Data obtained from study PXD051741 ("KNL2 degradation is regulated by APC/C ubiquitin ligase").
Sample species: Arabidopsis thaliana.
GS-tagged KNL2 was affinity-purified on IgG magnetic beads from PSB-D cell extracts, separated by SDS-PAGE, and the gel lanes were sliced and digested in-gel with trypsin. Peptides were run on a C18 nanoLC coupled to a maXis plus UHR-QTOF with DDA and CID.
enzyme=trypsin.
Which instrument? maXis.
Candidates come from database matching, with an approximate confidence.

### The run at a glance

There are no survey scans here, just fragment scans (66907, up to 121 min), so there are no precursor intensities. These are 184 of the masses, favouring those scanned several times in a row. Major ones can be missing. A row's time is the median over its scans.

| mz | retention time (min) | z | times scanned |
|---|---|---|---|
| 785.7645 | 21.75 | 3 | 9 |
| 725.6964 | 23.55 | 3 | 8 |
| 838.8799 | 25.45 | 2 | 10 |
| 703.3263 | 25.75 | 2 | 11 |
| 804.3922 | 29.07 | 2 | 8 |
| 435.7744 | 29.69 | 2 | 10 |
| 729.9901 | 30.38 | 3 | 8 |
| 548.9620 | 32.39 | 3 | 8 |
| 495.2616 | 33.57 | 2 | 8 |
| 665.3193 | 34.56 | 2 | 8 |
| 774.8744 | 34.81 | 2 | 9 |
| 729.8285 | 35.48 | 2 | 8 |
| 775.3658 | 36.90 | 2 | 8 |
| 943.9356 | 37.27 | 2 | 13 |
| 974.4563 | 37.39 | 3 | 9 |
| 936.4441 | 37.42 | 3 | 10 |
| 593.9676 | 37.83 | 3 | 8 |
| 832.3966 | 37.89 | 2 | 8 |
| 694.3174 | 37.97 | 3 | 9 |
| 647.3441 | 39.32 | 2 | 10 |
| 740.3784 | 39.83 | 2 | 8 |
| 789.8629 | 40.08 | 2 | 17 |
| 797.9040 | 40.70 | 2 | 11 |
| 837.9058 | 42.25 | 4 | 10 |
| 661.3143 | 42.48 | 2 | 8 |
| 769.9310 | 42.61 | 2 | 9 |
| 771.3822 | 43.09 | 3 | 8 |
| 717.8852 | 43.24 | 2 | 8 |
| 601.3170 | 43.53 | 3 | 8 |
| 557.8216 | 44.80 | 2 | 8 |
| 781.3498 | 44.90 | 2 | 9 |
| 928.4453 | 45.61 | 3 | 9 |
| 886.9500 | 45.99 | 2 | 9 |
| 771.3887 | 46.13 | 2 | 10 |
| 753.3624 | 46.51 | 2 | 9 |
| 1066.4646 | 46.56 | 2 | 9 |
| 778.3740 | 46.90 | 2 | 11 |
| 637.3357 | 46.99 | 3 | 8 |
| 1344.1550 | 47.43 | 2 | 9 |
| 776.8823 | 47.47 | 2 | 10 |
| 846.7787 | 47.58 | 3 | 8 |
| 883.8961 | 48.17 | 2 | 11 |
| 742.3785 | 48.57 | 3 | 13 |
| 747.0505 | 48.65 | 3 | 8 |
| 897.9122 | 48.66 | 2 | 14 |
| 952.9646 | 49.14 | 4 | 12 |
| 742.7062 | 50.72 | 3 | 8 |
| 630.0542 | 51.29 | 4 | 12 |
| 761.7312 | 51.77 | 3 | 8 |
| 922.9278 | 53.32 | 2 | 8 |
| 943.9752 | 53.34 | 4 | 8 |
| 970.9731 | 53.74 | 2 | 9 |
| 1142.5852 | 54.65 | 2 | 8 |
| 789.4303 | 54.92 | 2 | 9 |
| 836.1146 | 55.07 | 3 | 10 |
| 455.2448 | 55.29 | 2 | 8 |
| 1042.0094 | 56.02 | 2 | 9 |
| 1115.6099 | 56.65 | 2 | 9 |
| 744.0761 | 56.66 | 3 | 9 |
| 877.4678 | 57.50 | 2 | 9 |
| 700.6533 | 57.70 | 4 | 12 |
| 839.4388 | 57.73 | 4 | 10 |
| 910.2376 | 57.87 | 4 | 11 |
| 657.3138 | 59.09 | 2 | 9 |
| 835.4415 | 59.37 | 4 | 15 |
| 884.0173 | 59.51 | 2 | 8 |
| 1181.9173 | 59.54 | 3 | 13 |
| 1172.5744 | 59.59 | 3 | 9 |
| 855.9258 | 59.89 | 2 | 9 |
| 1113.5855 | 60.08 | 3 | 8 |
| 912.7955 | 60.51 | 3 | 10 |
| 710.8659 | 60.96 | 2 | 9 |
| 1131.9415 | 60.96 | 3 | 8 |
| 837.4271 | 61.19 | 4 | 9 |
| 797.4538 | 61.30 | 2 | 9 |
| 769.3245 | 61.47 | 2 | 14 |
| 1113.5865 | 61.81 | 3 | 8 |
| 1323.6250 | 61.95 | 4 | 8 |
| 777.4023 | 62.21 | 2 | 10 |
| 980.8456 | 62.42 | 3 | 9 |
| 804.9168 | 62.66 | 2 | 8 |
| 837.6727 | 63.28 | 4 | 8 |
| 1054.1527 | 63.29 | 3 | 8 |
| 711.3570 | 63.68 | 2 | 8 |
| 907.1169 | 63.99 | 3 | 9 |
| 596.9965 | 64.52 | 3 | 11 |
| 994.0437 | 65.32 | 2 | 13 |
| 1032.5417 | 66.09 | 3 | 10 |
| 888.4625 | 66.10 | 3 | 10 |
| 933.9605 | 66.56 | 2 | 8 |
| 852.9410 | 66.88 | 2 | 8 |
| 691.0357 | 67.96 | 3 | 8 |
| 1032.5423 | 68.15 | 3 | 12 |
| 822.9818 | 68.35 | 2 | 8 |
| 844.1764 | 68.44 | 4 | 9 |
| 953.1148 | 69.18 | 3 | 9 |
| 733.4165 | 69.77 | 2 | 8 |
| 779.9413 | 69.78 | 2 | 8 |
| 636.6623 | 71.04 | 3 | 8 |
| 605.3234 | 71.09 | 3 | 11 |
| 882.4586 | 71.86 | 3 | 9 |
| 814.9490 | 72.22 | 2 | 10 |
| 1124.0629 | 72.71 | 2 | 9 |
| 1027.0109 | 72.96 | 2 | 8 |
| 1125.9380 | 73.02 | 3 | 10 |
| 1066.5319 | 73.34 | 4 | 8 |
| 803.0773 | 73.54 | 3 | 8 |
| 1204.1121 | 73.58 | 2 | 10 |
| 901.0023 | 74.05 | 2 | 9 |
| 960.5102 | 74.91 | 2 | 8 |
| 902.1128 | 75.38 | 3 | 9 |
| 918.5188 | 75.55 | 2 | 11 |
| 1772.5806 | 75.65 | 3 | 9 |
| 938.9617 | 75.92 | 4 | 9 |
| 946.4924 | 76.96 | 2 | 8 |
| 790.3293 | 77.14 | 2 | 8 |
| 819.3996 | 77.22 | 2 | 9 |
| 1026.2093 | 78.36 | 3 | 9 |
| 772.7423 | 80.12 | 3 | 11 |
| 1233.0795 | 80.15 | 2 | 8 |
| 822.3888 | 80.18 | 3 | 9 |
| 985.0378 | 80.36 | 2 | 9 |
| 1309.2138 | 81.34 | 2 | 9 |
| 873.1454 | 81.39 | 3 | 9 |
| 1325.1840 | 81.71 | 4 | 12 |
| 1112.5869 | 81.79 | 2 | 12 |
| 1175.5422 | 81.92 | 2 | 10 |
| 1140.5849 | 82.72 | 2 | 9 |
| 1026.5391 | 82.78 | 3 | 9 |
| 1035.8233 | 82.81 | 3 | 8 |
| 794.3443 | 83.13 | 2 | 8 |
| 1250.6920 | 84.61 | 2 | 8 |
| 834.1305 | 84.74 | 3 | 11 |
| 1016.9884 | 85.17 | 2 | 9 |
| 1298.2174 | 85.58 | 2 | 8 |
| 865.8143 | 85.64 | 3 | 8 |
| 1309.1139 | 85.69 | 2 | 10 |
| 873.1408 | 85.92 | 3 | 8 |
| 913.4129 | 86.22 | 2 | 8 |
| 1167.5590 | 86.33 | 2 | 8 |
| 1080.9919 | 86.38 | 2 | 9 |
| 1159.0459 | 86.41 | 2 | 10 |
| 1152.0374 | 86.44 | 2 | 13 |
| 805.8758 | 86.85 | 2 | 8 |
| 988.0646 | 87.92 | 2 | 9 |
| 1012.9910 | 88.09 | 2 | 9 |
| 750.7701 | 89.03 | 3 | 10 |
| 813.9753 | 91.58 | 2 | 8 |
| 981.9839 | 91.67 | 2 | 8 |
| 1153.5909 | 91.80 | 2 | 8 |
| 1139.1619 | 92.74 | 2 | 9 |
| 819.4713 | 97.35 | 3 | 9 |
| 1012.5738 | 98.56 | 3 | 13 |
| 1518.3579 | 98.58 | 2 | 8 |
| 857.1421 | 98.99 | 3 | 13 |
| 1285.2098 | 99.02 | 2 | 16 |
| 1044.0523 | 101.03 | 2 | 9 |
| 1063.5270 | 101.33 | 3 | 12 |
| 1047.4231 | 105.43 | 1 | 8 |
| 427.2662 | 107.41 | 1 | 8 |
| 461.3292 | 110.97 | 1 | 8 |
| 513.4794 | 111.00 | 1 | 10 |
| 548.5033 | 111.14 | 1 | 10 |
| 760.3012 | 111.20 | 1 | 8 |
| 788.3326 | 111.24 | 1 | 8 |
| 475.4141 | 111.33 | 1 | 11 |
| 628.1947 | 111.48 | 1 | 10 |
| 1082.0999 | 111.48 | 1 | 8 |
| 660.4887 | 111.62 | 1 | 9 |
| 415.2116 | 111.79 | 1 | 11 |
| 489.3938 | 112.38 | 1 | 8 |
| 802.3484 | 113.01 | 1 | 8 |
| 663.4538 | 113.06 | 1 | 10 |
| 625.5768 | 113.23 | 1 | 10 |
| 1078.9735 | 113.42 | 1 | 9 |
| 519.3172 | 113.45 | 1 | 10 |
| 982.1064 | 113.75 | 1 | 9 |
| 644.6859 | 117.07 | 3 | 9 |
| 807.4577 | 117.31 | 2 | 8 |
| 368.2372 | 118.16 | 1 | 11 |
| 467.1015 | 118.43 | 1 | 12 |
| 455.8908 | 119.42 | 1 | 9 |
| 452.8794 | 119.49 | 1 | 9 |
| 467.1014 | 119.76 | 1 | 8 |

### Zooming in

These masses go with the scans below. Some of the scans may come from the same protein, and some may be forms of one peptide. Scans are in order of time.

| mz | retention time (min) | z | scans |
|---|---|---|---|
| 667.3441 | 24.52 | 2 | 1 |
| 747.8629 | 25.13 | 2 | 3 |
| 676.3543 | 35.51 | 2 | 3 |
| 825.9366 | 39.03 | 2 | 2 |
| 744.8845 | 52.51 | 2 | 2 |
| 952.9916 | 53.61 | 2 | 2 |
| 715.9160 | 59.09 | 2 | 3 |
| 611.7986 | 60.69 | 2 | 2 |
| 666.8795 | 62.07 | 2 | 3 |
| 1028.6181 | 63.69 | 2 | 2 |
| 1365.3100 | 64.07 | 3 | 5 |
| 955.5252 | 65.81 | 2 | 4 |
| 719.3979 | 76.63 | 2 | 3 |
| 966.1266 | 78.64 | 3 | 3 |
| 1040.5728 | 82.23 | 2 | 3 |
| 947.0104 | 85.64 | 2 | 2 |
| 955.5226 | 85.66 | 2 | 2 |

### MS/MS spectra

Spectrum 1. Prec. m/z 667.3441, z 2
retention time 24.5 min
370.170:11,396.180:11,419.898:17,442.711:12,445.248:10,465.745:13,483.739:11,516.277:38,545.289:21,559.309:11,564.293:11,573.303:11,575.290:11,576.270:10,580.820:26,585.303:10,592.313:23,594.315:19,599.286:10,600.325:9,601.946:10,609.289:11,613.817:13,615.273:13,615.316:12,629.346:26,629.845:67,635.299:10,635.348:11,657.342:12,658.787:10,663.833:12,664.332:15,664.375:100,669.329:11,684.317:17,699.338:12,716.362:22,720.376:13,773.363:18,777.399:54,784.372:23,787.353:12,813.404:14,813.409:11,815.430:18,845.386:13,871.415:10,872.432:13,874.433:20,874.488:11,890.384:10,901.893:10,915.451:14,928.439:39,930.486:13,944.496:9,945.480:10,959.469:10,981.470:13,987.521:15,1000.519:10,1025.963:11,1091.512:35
Candidate: SEDKEALVSEVK
Confidence in the match: probable, 90%
Other contenders: nothing close
From: Protein misato homolog 1 (AXX17_At4g42360, A0A178UVY4)
Peak identities: 874.488 y8, 559.309 y10²⁺, 773.363 b7, 872.432 b8, 959.469 b9, 615.316 y11-NH3²⁺

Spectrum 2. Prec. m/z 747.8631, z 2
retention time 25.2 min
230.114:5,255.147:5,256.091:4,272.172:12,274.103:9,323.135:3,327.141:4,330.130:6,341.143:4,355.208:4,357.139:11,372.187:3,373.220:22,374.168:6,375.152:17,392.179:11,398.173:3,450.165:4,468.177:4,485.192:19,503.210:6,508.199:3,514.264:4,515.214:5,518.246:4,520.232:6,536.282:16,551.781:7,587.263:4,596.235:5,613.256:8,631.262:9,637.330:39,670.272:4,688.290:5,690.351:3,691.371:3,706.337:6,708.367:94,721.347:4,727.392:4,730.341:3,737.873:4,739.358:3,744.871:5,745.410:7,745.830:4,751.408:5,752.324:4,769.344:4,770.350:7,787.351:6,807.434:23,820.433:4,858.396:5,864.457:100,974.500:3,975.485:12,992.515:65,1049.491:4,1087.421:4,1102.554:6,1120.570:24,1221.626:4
Candidate: SGETQQGVATYTPR
Confidence in the match: confident, 99%
Other contenders: nothing close
From: Protein misato homolog 1 (AXX17_At4g42360, A0A178UVY4)
Peak identities: 272.172 y2, 373.220 y3, 536.282 y4, 637.330 y5, 708.367 y6, 807.434 y7, 864.457 y8, 992.515 y9, 1120.570 y10, 1221.626 y11, 274.103 b3, 375.152 b4, 503.210 b5, 631.262 b6, 688.290 b7, 787.351 b8, 858.396 b9, 255.147 y2-NH3, 355.208 y3-H2O, 690.351 y6-H2O, 974.500 y9-H2O, 975.485 y9-NH3, 1102.554 y10-H2O, 551.781 y10-H2O²⁺, 256.091 b3-H2O, 357.139 b4-H2O, 613.256 b6-H2O, 769.344 b8-H2O, 230.114 int(TQ)

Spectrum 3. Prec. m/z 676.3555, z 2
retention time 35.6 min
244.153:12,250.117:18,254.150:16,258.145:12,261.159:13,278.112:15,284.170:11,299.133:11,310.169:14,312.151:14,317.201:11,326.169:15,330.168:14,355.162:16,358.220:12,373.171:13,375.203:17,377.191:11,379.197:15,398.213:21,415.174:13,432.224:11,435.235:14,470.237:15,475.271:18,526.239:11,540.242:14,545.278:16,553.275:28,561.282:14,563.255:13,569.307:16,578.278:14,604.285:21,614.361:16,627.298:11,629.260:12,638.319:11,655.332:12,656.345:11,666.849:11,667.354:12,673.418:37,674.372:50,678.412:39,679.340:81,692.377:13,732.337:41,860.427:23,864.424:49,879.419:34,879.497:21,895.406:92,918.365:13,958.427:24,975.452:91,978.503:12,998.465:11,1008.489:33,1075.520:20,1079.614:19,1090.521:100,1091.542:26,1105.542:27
Candidate: FLNLGDEKPYR
Confidence in the match: probable, 90%
Other contenders: nothing close
From: Protein misato homolog 1 (AXX17_At4g42360, A0A178UVY4)
Peak identities: 435.235 y3, 692.377 y5, 864.424 y7, 1091.542 y9, 261.159 b2, 375.203 b3, 667.354 prec-H2O²⁺

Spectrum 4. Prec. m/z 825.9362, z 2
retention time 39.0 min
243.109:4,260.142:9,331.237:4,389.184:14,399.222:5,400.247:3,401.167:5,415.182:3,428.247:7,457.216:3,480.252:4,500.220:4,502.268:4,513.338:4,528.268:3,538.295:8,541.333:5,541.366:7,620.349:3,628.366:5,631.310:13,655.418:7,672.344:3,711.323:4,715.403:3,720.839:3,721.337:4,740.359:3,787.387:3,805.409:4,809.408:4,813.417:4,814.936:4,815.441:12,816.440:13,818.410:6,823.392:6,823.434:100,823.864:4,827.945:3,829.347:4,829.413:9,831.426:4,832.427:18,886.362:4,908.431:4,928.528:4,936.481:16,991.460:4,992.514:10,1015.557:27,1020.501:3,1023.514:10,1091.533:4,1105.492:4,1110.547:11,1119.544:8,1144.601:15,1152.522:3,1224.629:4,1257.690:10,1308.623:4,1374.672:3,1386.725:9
Candidate: KGEILSSPVSDSLYR
Confidence in the match: probable, 90%
Other contenders: nothing close
From: Protein misato homolog 1 (AXX17_At4g42360, A0A178UVY4)
Peak identities: 538.295 y4, 740.359 y6, 936.481 y8, 1023.514 y9, 1110.547 y10, 428.247 b4, 541.333 b5, 628.366 b6, 715.403 b7, 513.338 a5

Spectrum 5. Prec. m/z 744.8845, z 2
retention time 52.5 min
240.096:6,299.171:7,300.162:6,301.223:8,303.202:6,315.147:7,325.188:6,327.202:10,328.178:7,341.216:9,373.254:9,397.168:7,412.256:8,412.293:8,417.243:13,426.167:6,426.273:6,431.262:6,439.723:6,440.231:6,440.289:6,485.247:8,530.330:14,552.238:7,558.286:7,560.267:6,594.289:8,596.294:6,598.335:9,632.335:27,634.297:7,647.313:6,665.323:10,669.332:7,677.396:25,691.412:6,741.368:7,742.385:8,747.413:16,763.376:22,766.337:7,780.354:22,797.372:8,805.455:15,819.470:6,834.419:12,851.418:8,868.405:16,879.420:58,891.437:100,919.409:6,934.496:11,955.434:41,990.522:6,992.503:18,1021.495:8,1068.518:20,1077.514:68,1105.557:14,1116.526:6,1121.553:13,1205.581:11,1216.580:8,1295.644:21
Candidate: LGIQWGAMGSDVVR
Confidence in the match: confident, 99%
Other contenders: nothing close
From: Protein misato homolog 1 (AXX17_At4g42360, A0A178UVY4)
Peak identities: 373.254 y3, 632.335 y6, 763.376 y7, 834.419 y8, 891.437 y9, 1077.514 y10, 1205.581 y11, 412.256 b4, 598.335 b5, 1116.526 b11, 558.286 y5-NH3, 594.289 y11-H2O²⁺, 299.171 int(GIQ), 315.147 int(WGA)

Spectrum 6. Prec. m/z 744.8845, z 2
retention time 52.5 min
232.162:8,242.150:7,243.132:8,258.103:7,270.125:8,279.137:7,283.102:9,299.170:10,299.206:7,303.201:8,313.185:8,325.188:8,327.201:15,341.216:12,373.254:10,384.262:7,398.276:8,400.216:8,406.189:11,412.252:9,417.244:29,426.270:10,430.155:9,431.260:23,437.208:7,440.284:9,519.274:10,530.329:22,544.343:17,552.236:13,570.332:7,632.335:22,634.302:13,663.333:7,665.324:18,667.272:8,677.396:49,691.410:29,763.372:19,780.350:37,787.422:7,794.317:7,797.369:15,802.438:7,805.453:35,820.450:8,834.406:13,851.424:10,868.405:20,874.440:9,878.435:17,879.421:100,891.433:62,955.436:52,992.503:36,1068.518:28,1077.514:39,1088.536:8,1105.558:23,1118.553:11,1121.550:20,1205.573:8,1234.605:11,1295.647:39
The same precursor as scan 5 and at about the same time. Shared peaks include that scan's b4, y3, y6, y7, y8, y9, y10 and y11.
Candidate: LGIQWGAMGSDVVR
Confidence in the match: confident, 99%
Other contenders: nothing close
From: Protein misato homolog 1 (AXX17_At4g42360, A0A178UVY4)
Peak identities: 373.254 y3, 632.335 y6, 763.372 y7, 834.406 y8, 891.433 y9, 1077.514 y10, 1205.573 y11, 412.252 b4, 437.208 y9-H2O²⁺, 384.262 a4

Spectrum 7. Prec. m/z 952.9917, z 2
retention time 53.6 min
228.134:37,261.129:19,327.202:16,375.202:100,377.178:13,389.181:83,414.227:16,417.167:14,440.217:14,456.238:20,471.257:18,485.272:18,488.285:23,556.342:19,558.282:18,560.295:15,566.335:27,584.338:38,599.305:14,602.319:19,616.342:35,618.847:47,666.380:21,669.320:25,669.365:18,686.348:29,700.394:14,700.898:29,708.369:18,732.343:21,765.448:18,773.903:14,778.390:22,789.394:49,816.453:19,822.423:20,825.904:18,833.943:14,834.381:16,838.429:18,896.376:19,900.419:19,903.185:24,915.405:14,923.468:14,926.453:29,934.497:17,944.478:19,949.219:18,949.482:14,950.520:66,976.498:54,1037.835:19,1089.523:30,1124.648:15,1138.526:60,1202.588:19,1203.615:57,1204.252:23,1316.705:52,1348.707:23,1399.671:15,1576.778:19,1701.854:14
Candidate: NLFLQSLYEEEHVVGK
Confidence in the match: confident, 99%
Other contenders: nothing close
From: Protein misato homolog 1 (AXX17_At4g42360, A0A178UVY4)
Peak identities: 926.453 y8, 1089.523 y9, 228.134 b2, 375.202 b3, 488.285 b4, 616.342 b5, 816.453 b7, 1701.854 b14, 1399.671 y12-H2O, 471.257 b4-NH3, 686.348 b6-NH3, 944.478 prec-NH3²⁺

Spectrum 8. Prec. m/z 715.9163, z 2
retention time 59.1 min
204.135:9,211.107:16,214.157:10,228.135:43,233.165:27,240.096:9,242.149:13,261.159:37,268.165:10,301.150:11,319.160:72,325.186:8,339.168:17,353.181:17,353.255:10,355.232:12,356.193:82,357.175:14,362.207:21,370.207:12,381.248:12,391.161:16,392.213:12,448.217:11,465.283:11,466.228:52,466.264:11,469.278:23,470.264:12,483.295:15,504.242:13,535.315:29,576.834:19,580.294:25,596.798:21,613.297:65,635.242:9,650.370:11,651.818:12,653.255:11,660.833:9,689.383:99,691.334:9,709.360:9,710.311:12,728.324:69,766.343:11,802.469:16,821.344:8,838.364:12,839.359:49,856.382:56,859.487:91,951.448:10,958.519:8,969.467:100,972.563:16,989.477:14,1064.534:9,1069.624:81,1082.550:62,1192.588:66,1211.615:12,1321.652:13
Candidate: LFTPIGLPSLTGSK
Confidence in the match: confident, 99%
Other contenders: nothing close
From: Protein misato homolog 1 (AXX17_At4g42360, A0A178UVY4)
Peak identities: 392.213 y4, 689.383 y7, 802.469 y8, 859.487 y9, 972.563 y10, 1069.624 y11, 535.315 y11²⁺, 261.159 b2, 362.207 b3, 576.834 y12-H2O²⁺, 650.370 y13-H2O²⁺, 233.165 a2, 268.165 int(PIG), 381.248 int(PIGL)

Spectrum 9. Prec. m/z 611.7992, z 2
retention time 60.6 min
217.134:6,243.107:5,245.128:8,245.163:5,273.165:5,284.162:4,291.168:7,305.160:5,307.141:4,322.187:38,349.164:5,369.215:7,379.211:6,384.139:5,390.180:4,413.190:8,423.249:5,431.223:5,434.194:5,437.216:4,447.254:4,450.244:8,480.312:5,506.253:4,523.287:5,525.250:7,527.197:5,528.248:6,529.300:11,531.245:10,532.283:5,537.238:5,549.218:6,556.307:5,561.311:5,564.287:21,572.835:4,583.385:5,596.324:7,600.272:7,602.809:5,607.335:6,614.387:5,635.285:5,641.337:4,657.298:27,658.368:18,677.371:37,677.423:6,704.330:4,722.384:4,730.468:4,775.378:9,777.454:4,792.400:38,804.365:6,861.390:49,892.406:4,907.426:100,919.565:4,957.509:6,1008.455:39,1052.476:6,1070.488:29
Candidate: TLFGFGYDFR
Confidence in the match: confident, 99%
Other contenders: nothing close
From: Lecithin-cholesterol acyltransferase-like 4 (LCAT4, Q71N54)
Peak identities: 322.187 y2, 437.216 y3, 600.272 y4, 657.298 y5, 804.365 y6, 861.390 y7, 1008.455 y8, 305.160 y2-NH3

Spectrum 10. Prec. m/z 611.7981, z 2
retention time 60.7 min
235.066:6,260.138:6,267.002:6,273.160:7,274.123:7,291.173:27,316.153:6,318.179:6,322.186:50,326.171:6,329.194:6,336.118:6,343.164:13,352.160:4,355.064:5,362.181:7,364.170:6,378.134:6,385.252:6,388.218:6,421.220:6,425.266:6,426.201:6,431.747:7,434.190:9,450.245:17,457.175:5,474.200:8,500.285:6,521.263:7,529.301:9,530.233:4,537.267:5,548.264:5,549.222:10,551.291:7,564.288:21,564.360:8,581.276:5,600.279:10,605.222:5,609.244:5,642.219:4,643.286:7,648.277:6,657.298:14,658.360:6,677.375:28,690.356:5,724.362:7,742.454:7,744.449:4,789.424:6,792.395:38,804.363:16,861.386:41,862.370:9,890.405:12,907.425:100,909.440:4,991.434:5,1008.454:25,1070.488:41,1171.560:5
Same precursor as scan 9 and at about the same time. Shared peaks include that scan's y2, y4, y5, y6, y7 and y8.
Candidate: TLFGFGYDFR
Confidence in the match: confident, 99%
Other contenders: nothing close
From: Lecithin-cholesterol acyltransferase-like 4 (LCAT4, Q71N54)
Peak identities: 322.186 y2, 600.279 y4, 657.298 y5, 804.363 y6, 861.386 y7, 1008.454 y8, 991.434 y8-NH3, 318.179 int(LFG), 336.118 int(GYD)

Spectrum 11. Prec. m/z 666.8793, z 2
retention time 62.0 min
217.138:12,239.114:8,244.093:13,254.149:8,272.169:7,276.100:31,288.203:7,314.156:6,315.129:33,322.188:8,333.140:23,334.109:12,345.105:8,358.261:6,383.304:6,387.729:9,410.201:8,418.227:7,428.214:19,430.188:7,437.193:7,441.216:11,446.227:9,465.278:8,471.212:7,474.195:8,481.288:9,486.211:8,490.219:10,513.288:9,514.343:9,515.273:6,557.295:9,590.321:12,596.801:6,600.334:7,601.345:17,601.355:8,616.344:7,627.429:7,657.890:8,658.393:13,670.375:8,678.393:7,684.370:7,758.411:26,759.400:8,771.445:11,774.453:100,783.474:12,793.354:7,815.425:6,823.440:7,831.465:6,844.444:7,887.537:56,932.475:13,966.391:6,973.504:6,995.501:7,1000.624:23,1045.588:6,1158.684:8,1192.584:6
Candidate: SSSAILPFLEIR
Confidence in the match: probable, 90%
Other contenders: nothing close
From: Protein misato homolog 1 (AXX17_At4g42360, A0A178UVY4)
Peak identities: 288.203 y2, 774.453 y6, 387.729 y6²⁺, 887.537 y7, 1000.624 y8, 1158.684 y10, 333.140 b4, 446.227 b5, 244.093 b3-H2O, 315.129 b4-H2O, 428.214 b5-H2O, 418.227 a5

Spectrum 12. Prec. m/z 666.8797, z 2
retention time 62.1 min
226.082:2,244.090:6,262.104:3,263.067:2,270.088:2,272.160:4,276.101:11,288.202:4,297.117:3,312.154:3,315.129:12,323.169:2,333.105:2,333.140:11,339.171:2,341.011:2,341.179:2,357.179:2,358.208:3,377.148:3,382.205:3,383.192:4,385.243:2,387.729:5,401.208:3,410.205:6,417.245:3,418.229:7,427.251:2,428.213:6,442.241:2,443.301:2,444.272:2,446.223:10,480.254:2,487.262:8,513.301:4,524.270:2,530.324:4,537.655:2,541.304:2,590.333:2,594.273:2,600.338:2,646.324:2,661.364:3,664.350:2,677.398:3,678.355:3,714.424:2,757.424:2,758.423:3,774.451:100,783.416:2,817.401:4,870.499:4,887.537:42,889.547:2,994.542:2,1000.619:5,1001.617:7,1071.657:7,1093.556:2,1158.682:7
The same precursor as scan 11 and at about the same time. Recurring here: that scan's b4, b5, y2, y6, y6²⁺, y7, y8 and y10.
Candidate: SSSAILPFLEIR
Confidence in the match: confident, 99%
Other contenders: nothing close
From: Protein misato homolog 1 (AXX17_At4g42360, A0A178UVY4)
Peak identities: 288.202 y2, 417.245 y3, 530.324 y4, 677.398 y5, 774.451 y6, 387.729 y6²⁺, 887.537 y7, 444.272 y7²⁺, 1000.619 y8, 1071.657 y9, 1158.682 y10, 262.104 b3, 333.140 b4, 446.223 b5, 513.301 y4-NH3, 757.424 y6-NH3, 870.499 y7-NH3, 244.090 b3-H2O, 315.129 b4-H2O, 428.213 b5-H2O, 541.304 b6-H2O, 418.229 a5, 272.160 int(SAI), 385.243 int(SAIL), 600.338 int(PFLEI)

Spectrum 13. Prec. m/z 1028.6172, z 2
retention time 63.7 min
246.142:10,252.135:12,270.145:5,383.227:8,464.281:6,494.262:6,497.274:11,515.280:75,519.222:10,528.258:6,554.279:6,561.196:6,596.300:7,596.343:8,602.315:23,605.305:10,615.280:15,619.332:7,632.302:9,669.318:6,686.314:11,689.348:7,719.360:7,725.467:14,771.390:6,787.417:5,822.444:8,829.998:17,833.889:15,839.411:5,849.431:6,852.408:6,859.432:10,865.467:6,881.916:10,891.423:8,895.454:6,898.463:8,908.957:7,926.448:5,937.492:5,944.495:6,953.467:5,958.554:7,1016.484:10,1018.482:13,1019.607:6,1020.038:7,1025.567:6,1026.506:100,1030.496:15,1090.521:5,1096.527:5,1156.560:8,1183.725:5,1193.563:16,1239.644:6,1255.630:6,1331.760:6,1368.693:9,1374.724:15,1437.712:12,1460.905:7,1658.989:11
Candidate: GIVQPTPIQVQGLPVILAGR
Confidence in the match: possible, 60%
Other contenders: none of these, possible, 40%
From: DEAD-box ATP-dependent RNA helicase 35 (RH35, Q9LU46), if the peptide is right
Peak identities: 725.467 y7, 1460.905 y14, 1658.989 y16, 829.998 y16²⁺, 596.343 b6, 1331.760 b13, 1019.607 prec-H2O²⁺

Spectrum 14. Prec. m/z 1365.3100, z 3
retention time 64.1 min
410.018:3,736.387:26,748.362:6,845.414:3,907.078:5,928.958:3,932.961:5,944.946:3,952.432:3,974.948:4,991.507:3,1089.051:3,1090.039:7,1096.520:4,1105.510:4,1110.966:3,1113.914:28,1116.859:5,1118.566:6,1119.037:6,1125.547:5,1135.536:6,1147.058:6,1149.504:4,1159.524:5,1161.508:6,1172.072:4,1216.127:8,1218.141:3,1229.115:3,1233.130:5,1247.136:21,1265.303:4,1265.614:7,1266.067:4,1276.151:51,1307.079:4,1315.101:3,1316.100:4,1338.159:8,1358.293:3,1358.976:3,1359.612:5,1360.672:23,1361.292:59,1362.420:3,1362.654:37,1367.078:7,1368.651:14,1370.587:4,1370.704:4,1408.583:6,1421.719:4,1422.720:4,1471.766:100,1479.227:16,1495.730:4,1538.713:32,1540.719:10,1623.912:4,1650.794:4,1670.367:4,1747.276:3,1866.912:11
Candidate: no confident match

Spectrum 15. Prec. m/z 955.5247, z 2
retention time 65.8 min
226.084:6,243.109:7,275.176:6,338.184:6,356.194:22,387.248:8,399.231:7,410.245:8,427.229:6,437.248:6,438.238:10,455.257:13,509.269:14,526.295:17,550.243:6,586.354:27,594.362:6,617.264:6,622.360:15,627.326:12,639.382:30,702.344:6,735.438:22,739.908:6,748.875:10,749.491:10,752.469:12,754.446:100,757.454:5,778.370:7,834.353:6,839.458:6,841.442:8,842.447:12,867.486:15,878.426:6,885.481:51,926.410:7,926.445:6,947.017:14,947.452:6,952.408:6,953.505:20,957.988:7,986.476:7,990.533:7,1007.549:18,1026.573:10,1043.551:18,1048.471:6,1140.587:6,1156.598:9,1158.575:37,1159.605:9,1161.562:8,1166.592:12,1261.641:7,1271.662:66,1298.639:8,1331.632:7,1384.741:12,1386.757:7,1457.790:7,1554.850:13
Candidate: QNIVAILDSAMPAPTLAGK
Confidence in the match: confident, 99%
Other contenders: nothing close
From: Protein misato homolog 1 (AXX17_At4g42360, A0A178UVY4)
Peak identities: 275.176 y3, 586.354 y6, 754.446 y8, 885.481 y9, 1043.551 y11, 1158.575 y12, 1271.662 y13, 1384.741 y14, 1554.850 y16, 243.109 b2, 356.194 b3, 455.257 b4, 526.295 b5, 639.382 b6, 752.469 b7, 867.486 b8, 1156.598 b11, 1140.587 y12-H2O, 627.326 y13-H2O²⁺, 226.084 b2-NH3, 338.184 b3-H2O, 437.248 b4-H2O, 438.238 b4-NH3, 509.269 b5-NH3, 622.360 b6-NH3, 735.438 b7-NH3, 1007.549 b10-H2O, 947.017 prec-NH3²⁺

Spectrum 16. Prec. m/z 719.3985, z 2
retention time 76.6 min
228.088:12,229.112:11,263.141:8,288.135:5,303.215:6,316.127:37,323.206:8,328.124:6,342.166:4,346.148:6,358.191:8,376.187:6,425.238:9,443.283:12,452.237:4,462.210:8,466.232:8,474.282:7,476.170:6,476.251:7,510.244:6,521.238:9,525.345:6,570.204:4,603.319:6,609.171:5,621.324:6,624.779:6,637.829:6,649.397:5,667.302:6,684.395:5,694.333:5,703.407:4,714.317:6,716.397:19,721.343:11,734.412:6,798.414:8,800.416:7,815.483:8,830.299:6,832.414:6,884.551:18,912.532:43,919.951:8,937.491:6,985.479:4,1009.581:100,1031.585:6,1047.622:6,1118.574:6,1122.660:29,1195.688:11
Candidate: WELPPVLELWR
Confidence in the match: confident, 99%
Other contenders: nothing close
From: Lecithin-cholesterol acyltransferase-like 4 (LCAT4, Q71N54)
Peak identities: 474.282 y3, 603.319 y4, 716.397 y5, 815.483 y6, 912.532 y7, 1009.581 y8, 1122.660 y9, 316.127 b2, 288.135 a2

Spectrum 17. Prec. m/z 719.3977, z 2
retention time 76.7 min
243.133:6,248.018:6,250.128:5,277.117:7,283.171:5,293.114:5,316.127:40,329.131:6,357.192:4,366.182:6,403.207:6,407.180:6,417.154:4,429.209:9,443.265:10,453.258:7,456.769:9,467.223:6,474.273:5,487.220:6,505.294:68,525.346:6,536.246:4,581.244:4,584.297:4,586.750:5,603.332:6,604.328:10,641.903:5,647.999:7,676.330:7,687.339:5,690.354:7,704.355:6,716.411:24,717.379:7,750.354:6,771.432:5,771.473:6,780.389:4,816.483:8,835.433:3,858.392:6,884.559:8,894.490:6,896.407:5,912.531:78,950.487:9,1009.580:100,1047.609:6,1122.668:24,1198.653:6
The same precursor as scan 16 and at about the same time. The peaks in common include that scan's b2, y3, y4, y5, y7, y8 and y9.
Candidate: WELPPVLELWR
Confidence in the match: confident, 99%
Other contenders: nothing close
From: Lecithin-cholesterol acyltransferase-like 4 (LCAT4, Q71N54)
Peak identities: 474.273 y3, 603.332 y4, 716.411 y5, 912.531 y7, 456.769 y7²⁺, 1009.580 y8, 505.294 y8²⁺, 1122.668 y9, 316.127 b2, 429.209 b3, 243.133 int(EL)

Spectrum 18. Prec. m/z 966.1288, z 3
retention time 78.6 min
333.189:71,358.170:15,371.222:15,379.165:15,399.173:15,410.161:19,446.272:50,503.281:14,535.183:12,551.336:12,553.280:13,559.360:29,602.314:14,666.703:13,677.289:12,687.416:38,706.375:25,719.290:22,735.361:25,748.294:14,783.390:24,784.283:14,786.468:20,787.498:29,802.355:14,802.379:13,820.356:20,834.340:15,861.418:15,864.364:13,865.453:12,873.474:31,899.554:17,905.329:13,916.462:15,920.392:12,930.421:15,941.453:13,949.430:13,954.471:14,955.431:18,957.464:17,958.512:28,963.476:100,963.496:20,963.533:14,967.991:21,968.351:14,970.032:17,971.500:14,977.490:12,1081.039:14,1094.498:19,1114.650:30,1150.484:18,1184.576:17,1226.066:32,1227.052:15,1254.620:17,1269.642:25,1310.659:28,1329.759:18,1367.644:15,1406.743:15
Candidate: MQPTSSDSSEVSNSMDVNTLVQLLTGR
Confidence in the match: probable, 90%
Other contenders: nothing close
From: Protein misato homolog 1 (AXX17_At4g42360, A0A178UVY4)
Peak identities: 333.189 y3, 446.272 y4, 559.360 y5, 687.416 y6, 786.468 y7, 899.554 y8, 1114.650 y10, 834.340 b8, 865.453 y16-H2O²⁺

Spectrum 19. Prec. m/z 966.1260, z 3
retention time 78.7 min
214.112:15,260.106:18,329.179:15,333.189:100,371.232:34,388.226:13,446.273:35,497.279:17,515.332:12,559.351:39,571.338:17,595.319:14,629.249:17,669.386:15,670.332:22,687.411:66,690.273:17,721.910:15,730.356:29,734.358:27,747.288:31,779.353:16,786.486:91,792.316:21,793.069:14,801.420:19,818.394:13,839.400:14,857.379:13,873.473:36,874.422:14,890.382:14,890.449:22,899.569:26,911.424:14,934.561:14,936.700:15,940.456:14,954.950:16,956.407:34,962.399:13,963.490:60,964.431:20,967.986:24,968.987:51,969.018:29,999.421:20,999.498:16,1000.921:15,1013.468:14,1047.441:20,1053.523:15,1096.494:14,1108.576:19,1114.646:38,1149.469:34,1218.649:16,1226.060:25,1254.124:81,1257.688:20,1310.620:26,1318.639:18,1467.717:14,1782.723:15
The same precursor as scan 18 and at about the same time. Shared peaks include that scan's y3, y4, y5, y6, y8 and y10.
Candidate: MQPTSSDSSEVSNSMDVNTLVQLLTGR
Confidence in the match: probable, 90%
Other contenders: nothing close
From: Protein misato homolog 1 (AXX17_At4g42360, A0A178UVY4)
Peak identities: 333.189 y3, 446.273 y4, 559.351 y5, 687.411 y6, 786.486 y7, 899.569 y8, 1114.646 y10, 260.106 b2, 747.288 b7, 1149.469 b11, 1782.723 b17, 1310.620 y25-NH3²⁺, 329.179 int(NTL)

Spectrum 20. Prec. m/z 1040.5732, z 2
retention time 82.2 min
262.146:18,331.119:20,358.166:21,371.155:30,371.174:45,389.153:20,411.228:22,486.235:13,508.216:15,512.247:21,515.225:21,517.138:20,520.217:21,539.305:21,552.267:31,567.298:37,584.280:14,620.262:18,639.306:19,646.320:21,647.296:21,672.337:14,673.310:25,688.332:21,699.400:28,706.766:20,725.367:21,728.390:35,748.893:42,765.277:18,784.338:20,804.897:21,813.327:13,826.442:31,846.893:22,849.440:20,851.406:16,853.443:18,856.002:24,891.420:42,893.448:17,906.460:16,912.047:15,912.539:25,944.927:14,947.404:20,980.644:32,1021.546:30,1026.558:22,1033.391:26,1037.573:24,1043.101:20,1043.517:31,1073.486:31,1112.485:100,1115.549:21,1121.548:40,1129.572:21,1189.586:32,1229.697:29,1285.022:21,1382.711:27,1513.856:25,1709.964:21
Candidate: C[Carbamidomethyl]PLPVPLPFPSIFGNLVGR
Confidence in the match: possible, 60%
Other contenders: none of these, possible, 40%
From: Protein misato homolog 1 (AXX17_At4g42360, A0A178UVY4), if the peptide is right
Peak identities: 1513.856 y14, 1709.964 y16, 912.047 y17²⁺, 371.174 b3, 567.298 b5, 1021.546 b9, 539.305 a5

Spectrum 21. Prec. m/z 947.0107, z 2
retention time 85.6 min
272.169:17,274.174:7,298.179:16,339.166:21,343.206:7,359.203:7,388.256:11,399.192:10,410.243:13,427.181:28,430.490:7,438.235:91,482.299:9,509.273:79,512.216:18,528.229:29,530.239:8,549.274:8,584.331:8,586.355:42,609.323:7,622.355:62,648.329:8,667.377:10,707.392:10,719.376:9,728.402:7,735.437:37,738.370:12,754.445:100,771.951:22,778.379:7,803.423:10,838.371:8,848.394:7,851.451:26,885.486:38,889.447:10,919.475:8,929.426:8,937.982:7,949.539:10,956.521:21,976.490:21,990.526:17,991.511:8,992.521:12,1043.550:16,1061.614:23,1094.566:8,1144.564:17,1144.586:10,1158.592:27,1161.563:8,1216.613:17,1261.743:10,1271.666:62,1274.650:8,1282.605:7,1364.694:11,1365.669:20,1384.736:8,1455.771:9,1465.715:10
Compared with scan 15, this peptide measures about 17.03 Da lighter. Shared peaks include that scan's y6, y8, y9, y11, y12, y13 and y14. Moved by the same mass: scan 15's b3 to 339.166, b4 to 438.235, b5 to 509.273, b6 to 622.355, b7 to 735.437.
Candidate: [Gln->pyro-Glu]-QNIVAILDSAMPAPTLAGK
Confidence in the match: confident, 99%
Other contenders: nothing close
From: Protein misato homolog 1 (AXX17_At4g42360, A0A178UVY4)
Peak identities: 388.256 y4, 586.355 y6, 754.445 y8, 885.486 y9, 956.521 y10, 1043.550 y11, 1158.592 y12, 1271.666 y13, 1384.736 y14, 1455.771 y15, 728.402 y15²⁺, 339.166 b3, 438.235 b4, 509.273 b5, 622.355 b6, 735.437 b7, 919.475 b9-H2O, 990.526 b10-H2O, 991.511 b10-NH3

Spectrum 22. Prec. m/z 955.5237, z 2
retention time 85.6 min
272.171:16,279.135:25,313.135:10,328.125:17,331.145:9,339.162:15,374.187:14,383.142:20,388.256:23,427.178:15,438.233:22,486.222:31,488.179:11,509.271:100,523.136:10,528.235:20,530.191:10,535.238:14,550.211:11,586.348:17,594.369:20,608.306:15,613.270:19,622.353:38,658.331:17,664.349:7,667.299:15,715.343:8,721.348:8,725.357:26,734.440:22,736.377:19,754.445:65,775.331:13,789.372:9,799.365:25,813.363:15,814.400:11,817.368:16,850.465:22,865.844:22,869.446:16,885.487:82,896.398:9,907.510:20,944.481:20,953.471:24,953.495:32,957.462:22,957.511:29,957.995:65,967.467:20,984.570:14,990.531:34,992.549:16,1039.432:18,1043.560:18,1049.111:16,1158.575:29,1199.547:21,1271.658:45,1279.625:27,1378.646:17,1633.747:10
The same precursor as scan 15, but 20 min later. Shared peaks include that scan's y6, y8, y9, y11, y12 and y13.
Candidate: QNIVAILDSAMPAPTLAGK
Confidence in the match: probable, 90%
Other contenders: nothing close
From: Protein misato homolog 1 (AXX17_At4g42360, A0A178UVY4)
Peak identities: 388.256 y4, 586.348 y6, 754.445 y8, 885.487 y9, 1043.560 y11, 1158.575 y12, 1271.658 y13, 339.162 b3-NH3, 438.233 b4-NH3, 509.271 b5-NH3, 622.353 b6-NH3, 850.465 b8-NH3

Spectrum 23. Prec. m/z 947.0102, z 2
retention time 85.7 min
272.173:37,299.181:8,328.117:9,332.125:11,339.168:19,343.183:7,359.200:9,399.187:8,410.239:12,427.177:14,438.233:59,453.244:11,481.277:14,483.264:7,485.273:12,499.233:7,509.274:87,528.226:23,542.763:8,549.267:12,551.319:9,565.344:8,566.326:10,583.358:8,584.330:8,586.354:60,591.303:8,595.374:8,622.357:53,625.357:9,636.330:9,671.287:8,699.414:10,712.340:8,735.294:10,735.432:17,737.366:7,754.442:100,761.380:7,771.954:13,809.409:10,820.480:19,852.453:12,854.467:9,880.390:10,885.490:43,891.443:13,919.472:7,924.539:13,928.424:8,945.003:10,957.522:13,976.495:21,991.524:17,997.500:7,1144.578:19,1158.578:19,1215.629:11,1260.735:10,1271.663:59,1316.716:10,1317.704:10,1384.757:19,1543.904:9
The same precursor as scan 21 and at about the same time. The peaks in common include scan 21's b6, b7, y6, y8, y9, y12, y13 and y14.
Candidate: [Gln->pyro-Glu]-QNIVAILDSAMPAPTLAGK
Confidence in the match: probable, 90%
Other contenders: nothing close
From: Protein misato homolog 1 (AXX17_At4g42360, A0A178UVY4)
Peak identities: 586.354 y6, 754.442 y8, 885.490 y9, 1158.578 y12, 1271.663 y13, 636.330 y13²⁺, 1384.757 y14, 339.168 b3, 438.233 b4, 509.274 b5, 622.357 b6, 735.432 b7, 919.472 b9-H2O, 991.524 b10-NH3, 410.239 a4, 481.277 a5, 551.319 int(PAPTLA)

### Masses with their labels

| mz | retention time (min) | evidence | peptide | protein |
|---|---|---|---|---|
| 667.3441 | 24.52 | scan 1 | SEDKEALVSEVK | Protein misato homolog 1 (A0A178UVY4) |
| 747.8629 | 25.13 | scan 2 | SGETQQGVATYTPR | Protein misato homolog 1 (A0A178UVY4) |
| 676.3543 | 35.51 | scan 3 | FLNLGDEKPYR | Protein misato homolog 1 (A0A178UVY4) |
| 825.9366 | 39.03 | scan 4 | KGEILSSPVSDSLYR | Protein misato homolog 1 (A0A178UVY4) |
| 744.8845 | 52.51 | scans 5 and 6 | LGIQWGAMGSDVVR | Protein misato homolog 1 (A0A178UVY4) |
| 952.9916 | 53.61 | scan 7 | NLFLQSLYEEEHVVGK | Protein misato homolog 1 (A0A178UVY4) |
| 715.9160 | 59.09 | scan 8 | LFTPIGLPSLTGSK | Protein misato homolog 1 (A0A178UVY4) |
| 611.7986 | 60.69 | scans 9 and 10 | TLFGFGYDFR | LCAT4 |
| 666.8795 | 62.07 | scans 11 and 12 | SSSAILPFLEIR | Protein misato homolog 1 (A0A178UVY4) |
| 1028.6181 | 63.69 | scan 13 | GIVQPTPIQVQGLPVILAGR (uncertain) | RH35, if the peptide is right |
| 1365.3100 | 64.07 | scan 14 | unknown | - |
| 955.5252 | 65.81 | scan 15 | QNIVAILDSAMPAPTLAGK | Protein misato homolog 1 (A0A178UVY4) |
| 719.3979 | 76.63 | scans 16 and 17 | WELPPVLELWR | LCAT4 |
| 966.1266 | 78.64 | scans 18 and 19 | MQPTSSDSSEVSNSMDVNTLVQLLTGR | Protein misato homolog 1 (A0A178UVY4) |
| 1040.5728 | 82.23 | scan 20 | C[Carbamidomethyl]PLPVPLPFPSIFGNLVGR (uncertain) | Protein misato homolog 1 (A0A178UVY4), if the peptide is right |
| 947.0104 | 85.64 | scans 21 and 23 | [Gln->pyro-Glu]-QNIVAILDSAMPAPTLAGK | Protein misato homolog 1 (A0A178UVY4) |
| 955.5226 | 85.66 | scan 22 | QNIVAILDSAMPAPTLAGK | Protein misato homolog 1 (A0A178UVY4) |

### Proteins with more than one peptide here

- Scans 1, 2, 3, 4, 5, 6, 7, 8, 11, 12, 15, 18, 19, 21, 22 and 23: 10 peptides of Protein misato homolog 1 (AXX17_At4g42360, A0A178UVY4). These scans cover residues 53-66, 115-130, 281-294, 298-308, 326-352, 355-373, 411-422, 467-481, 497-508 and 515-528 of its 562 residues. Scan 20 may belong here too.
- Scans 9, 10, 16 and 17: 2 peptides of Lecithin-cholesterol acyltransferase-like 4 (LCAT4, Q71N54). These scans cover residues 139-148 and 266-276 of its 535 residues.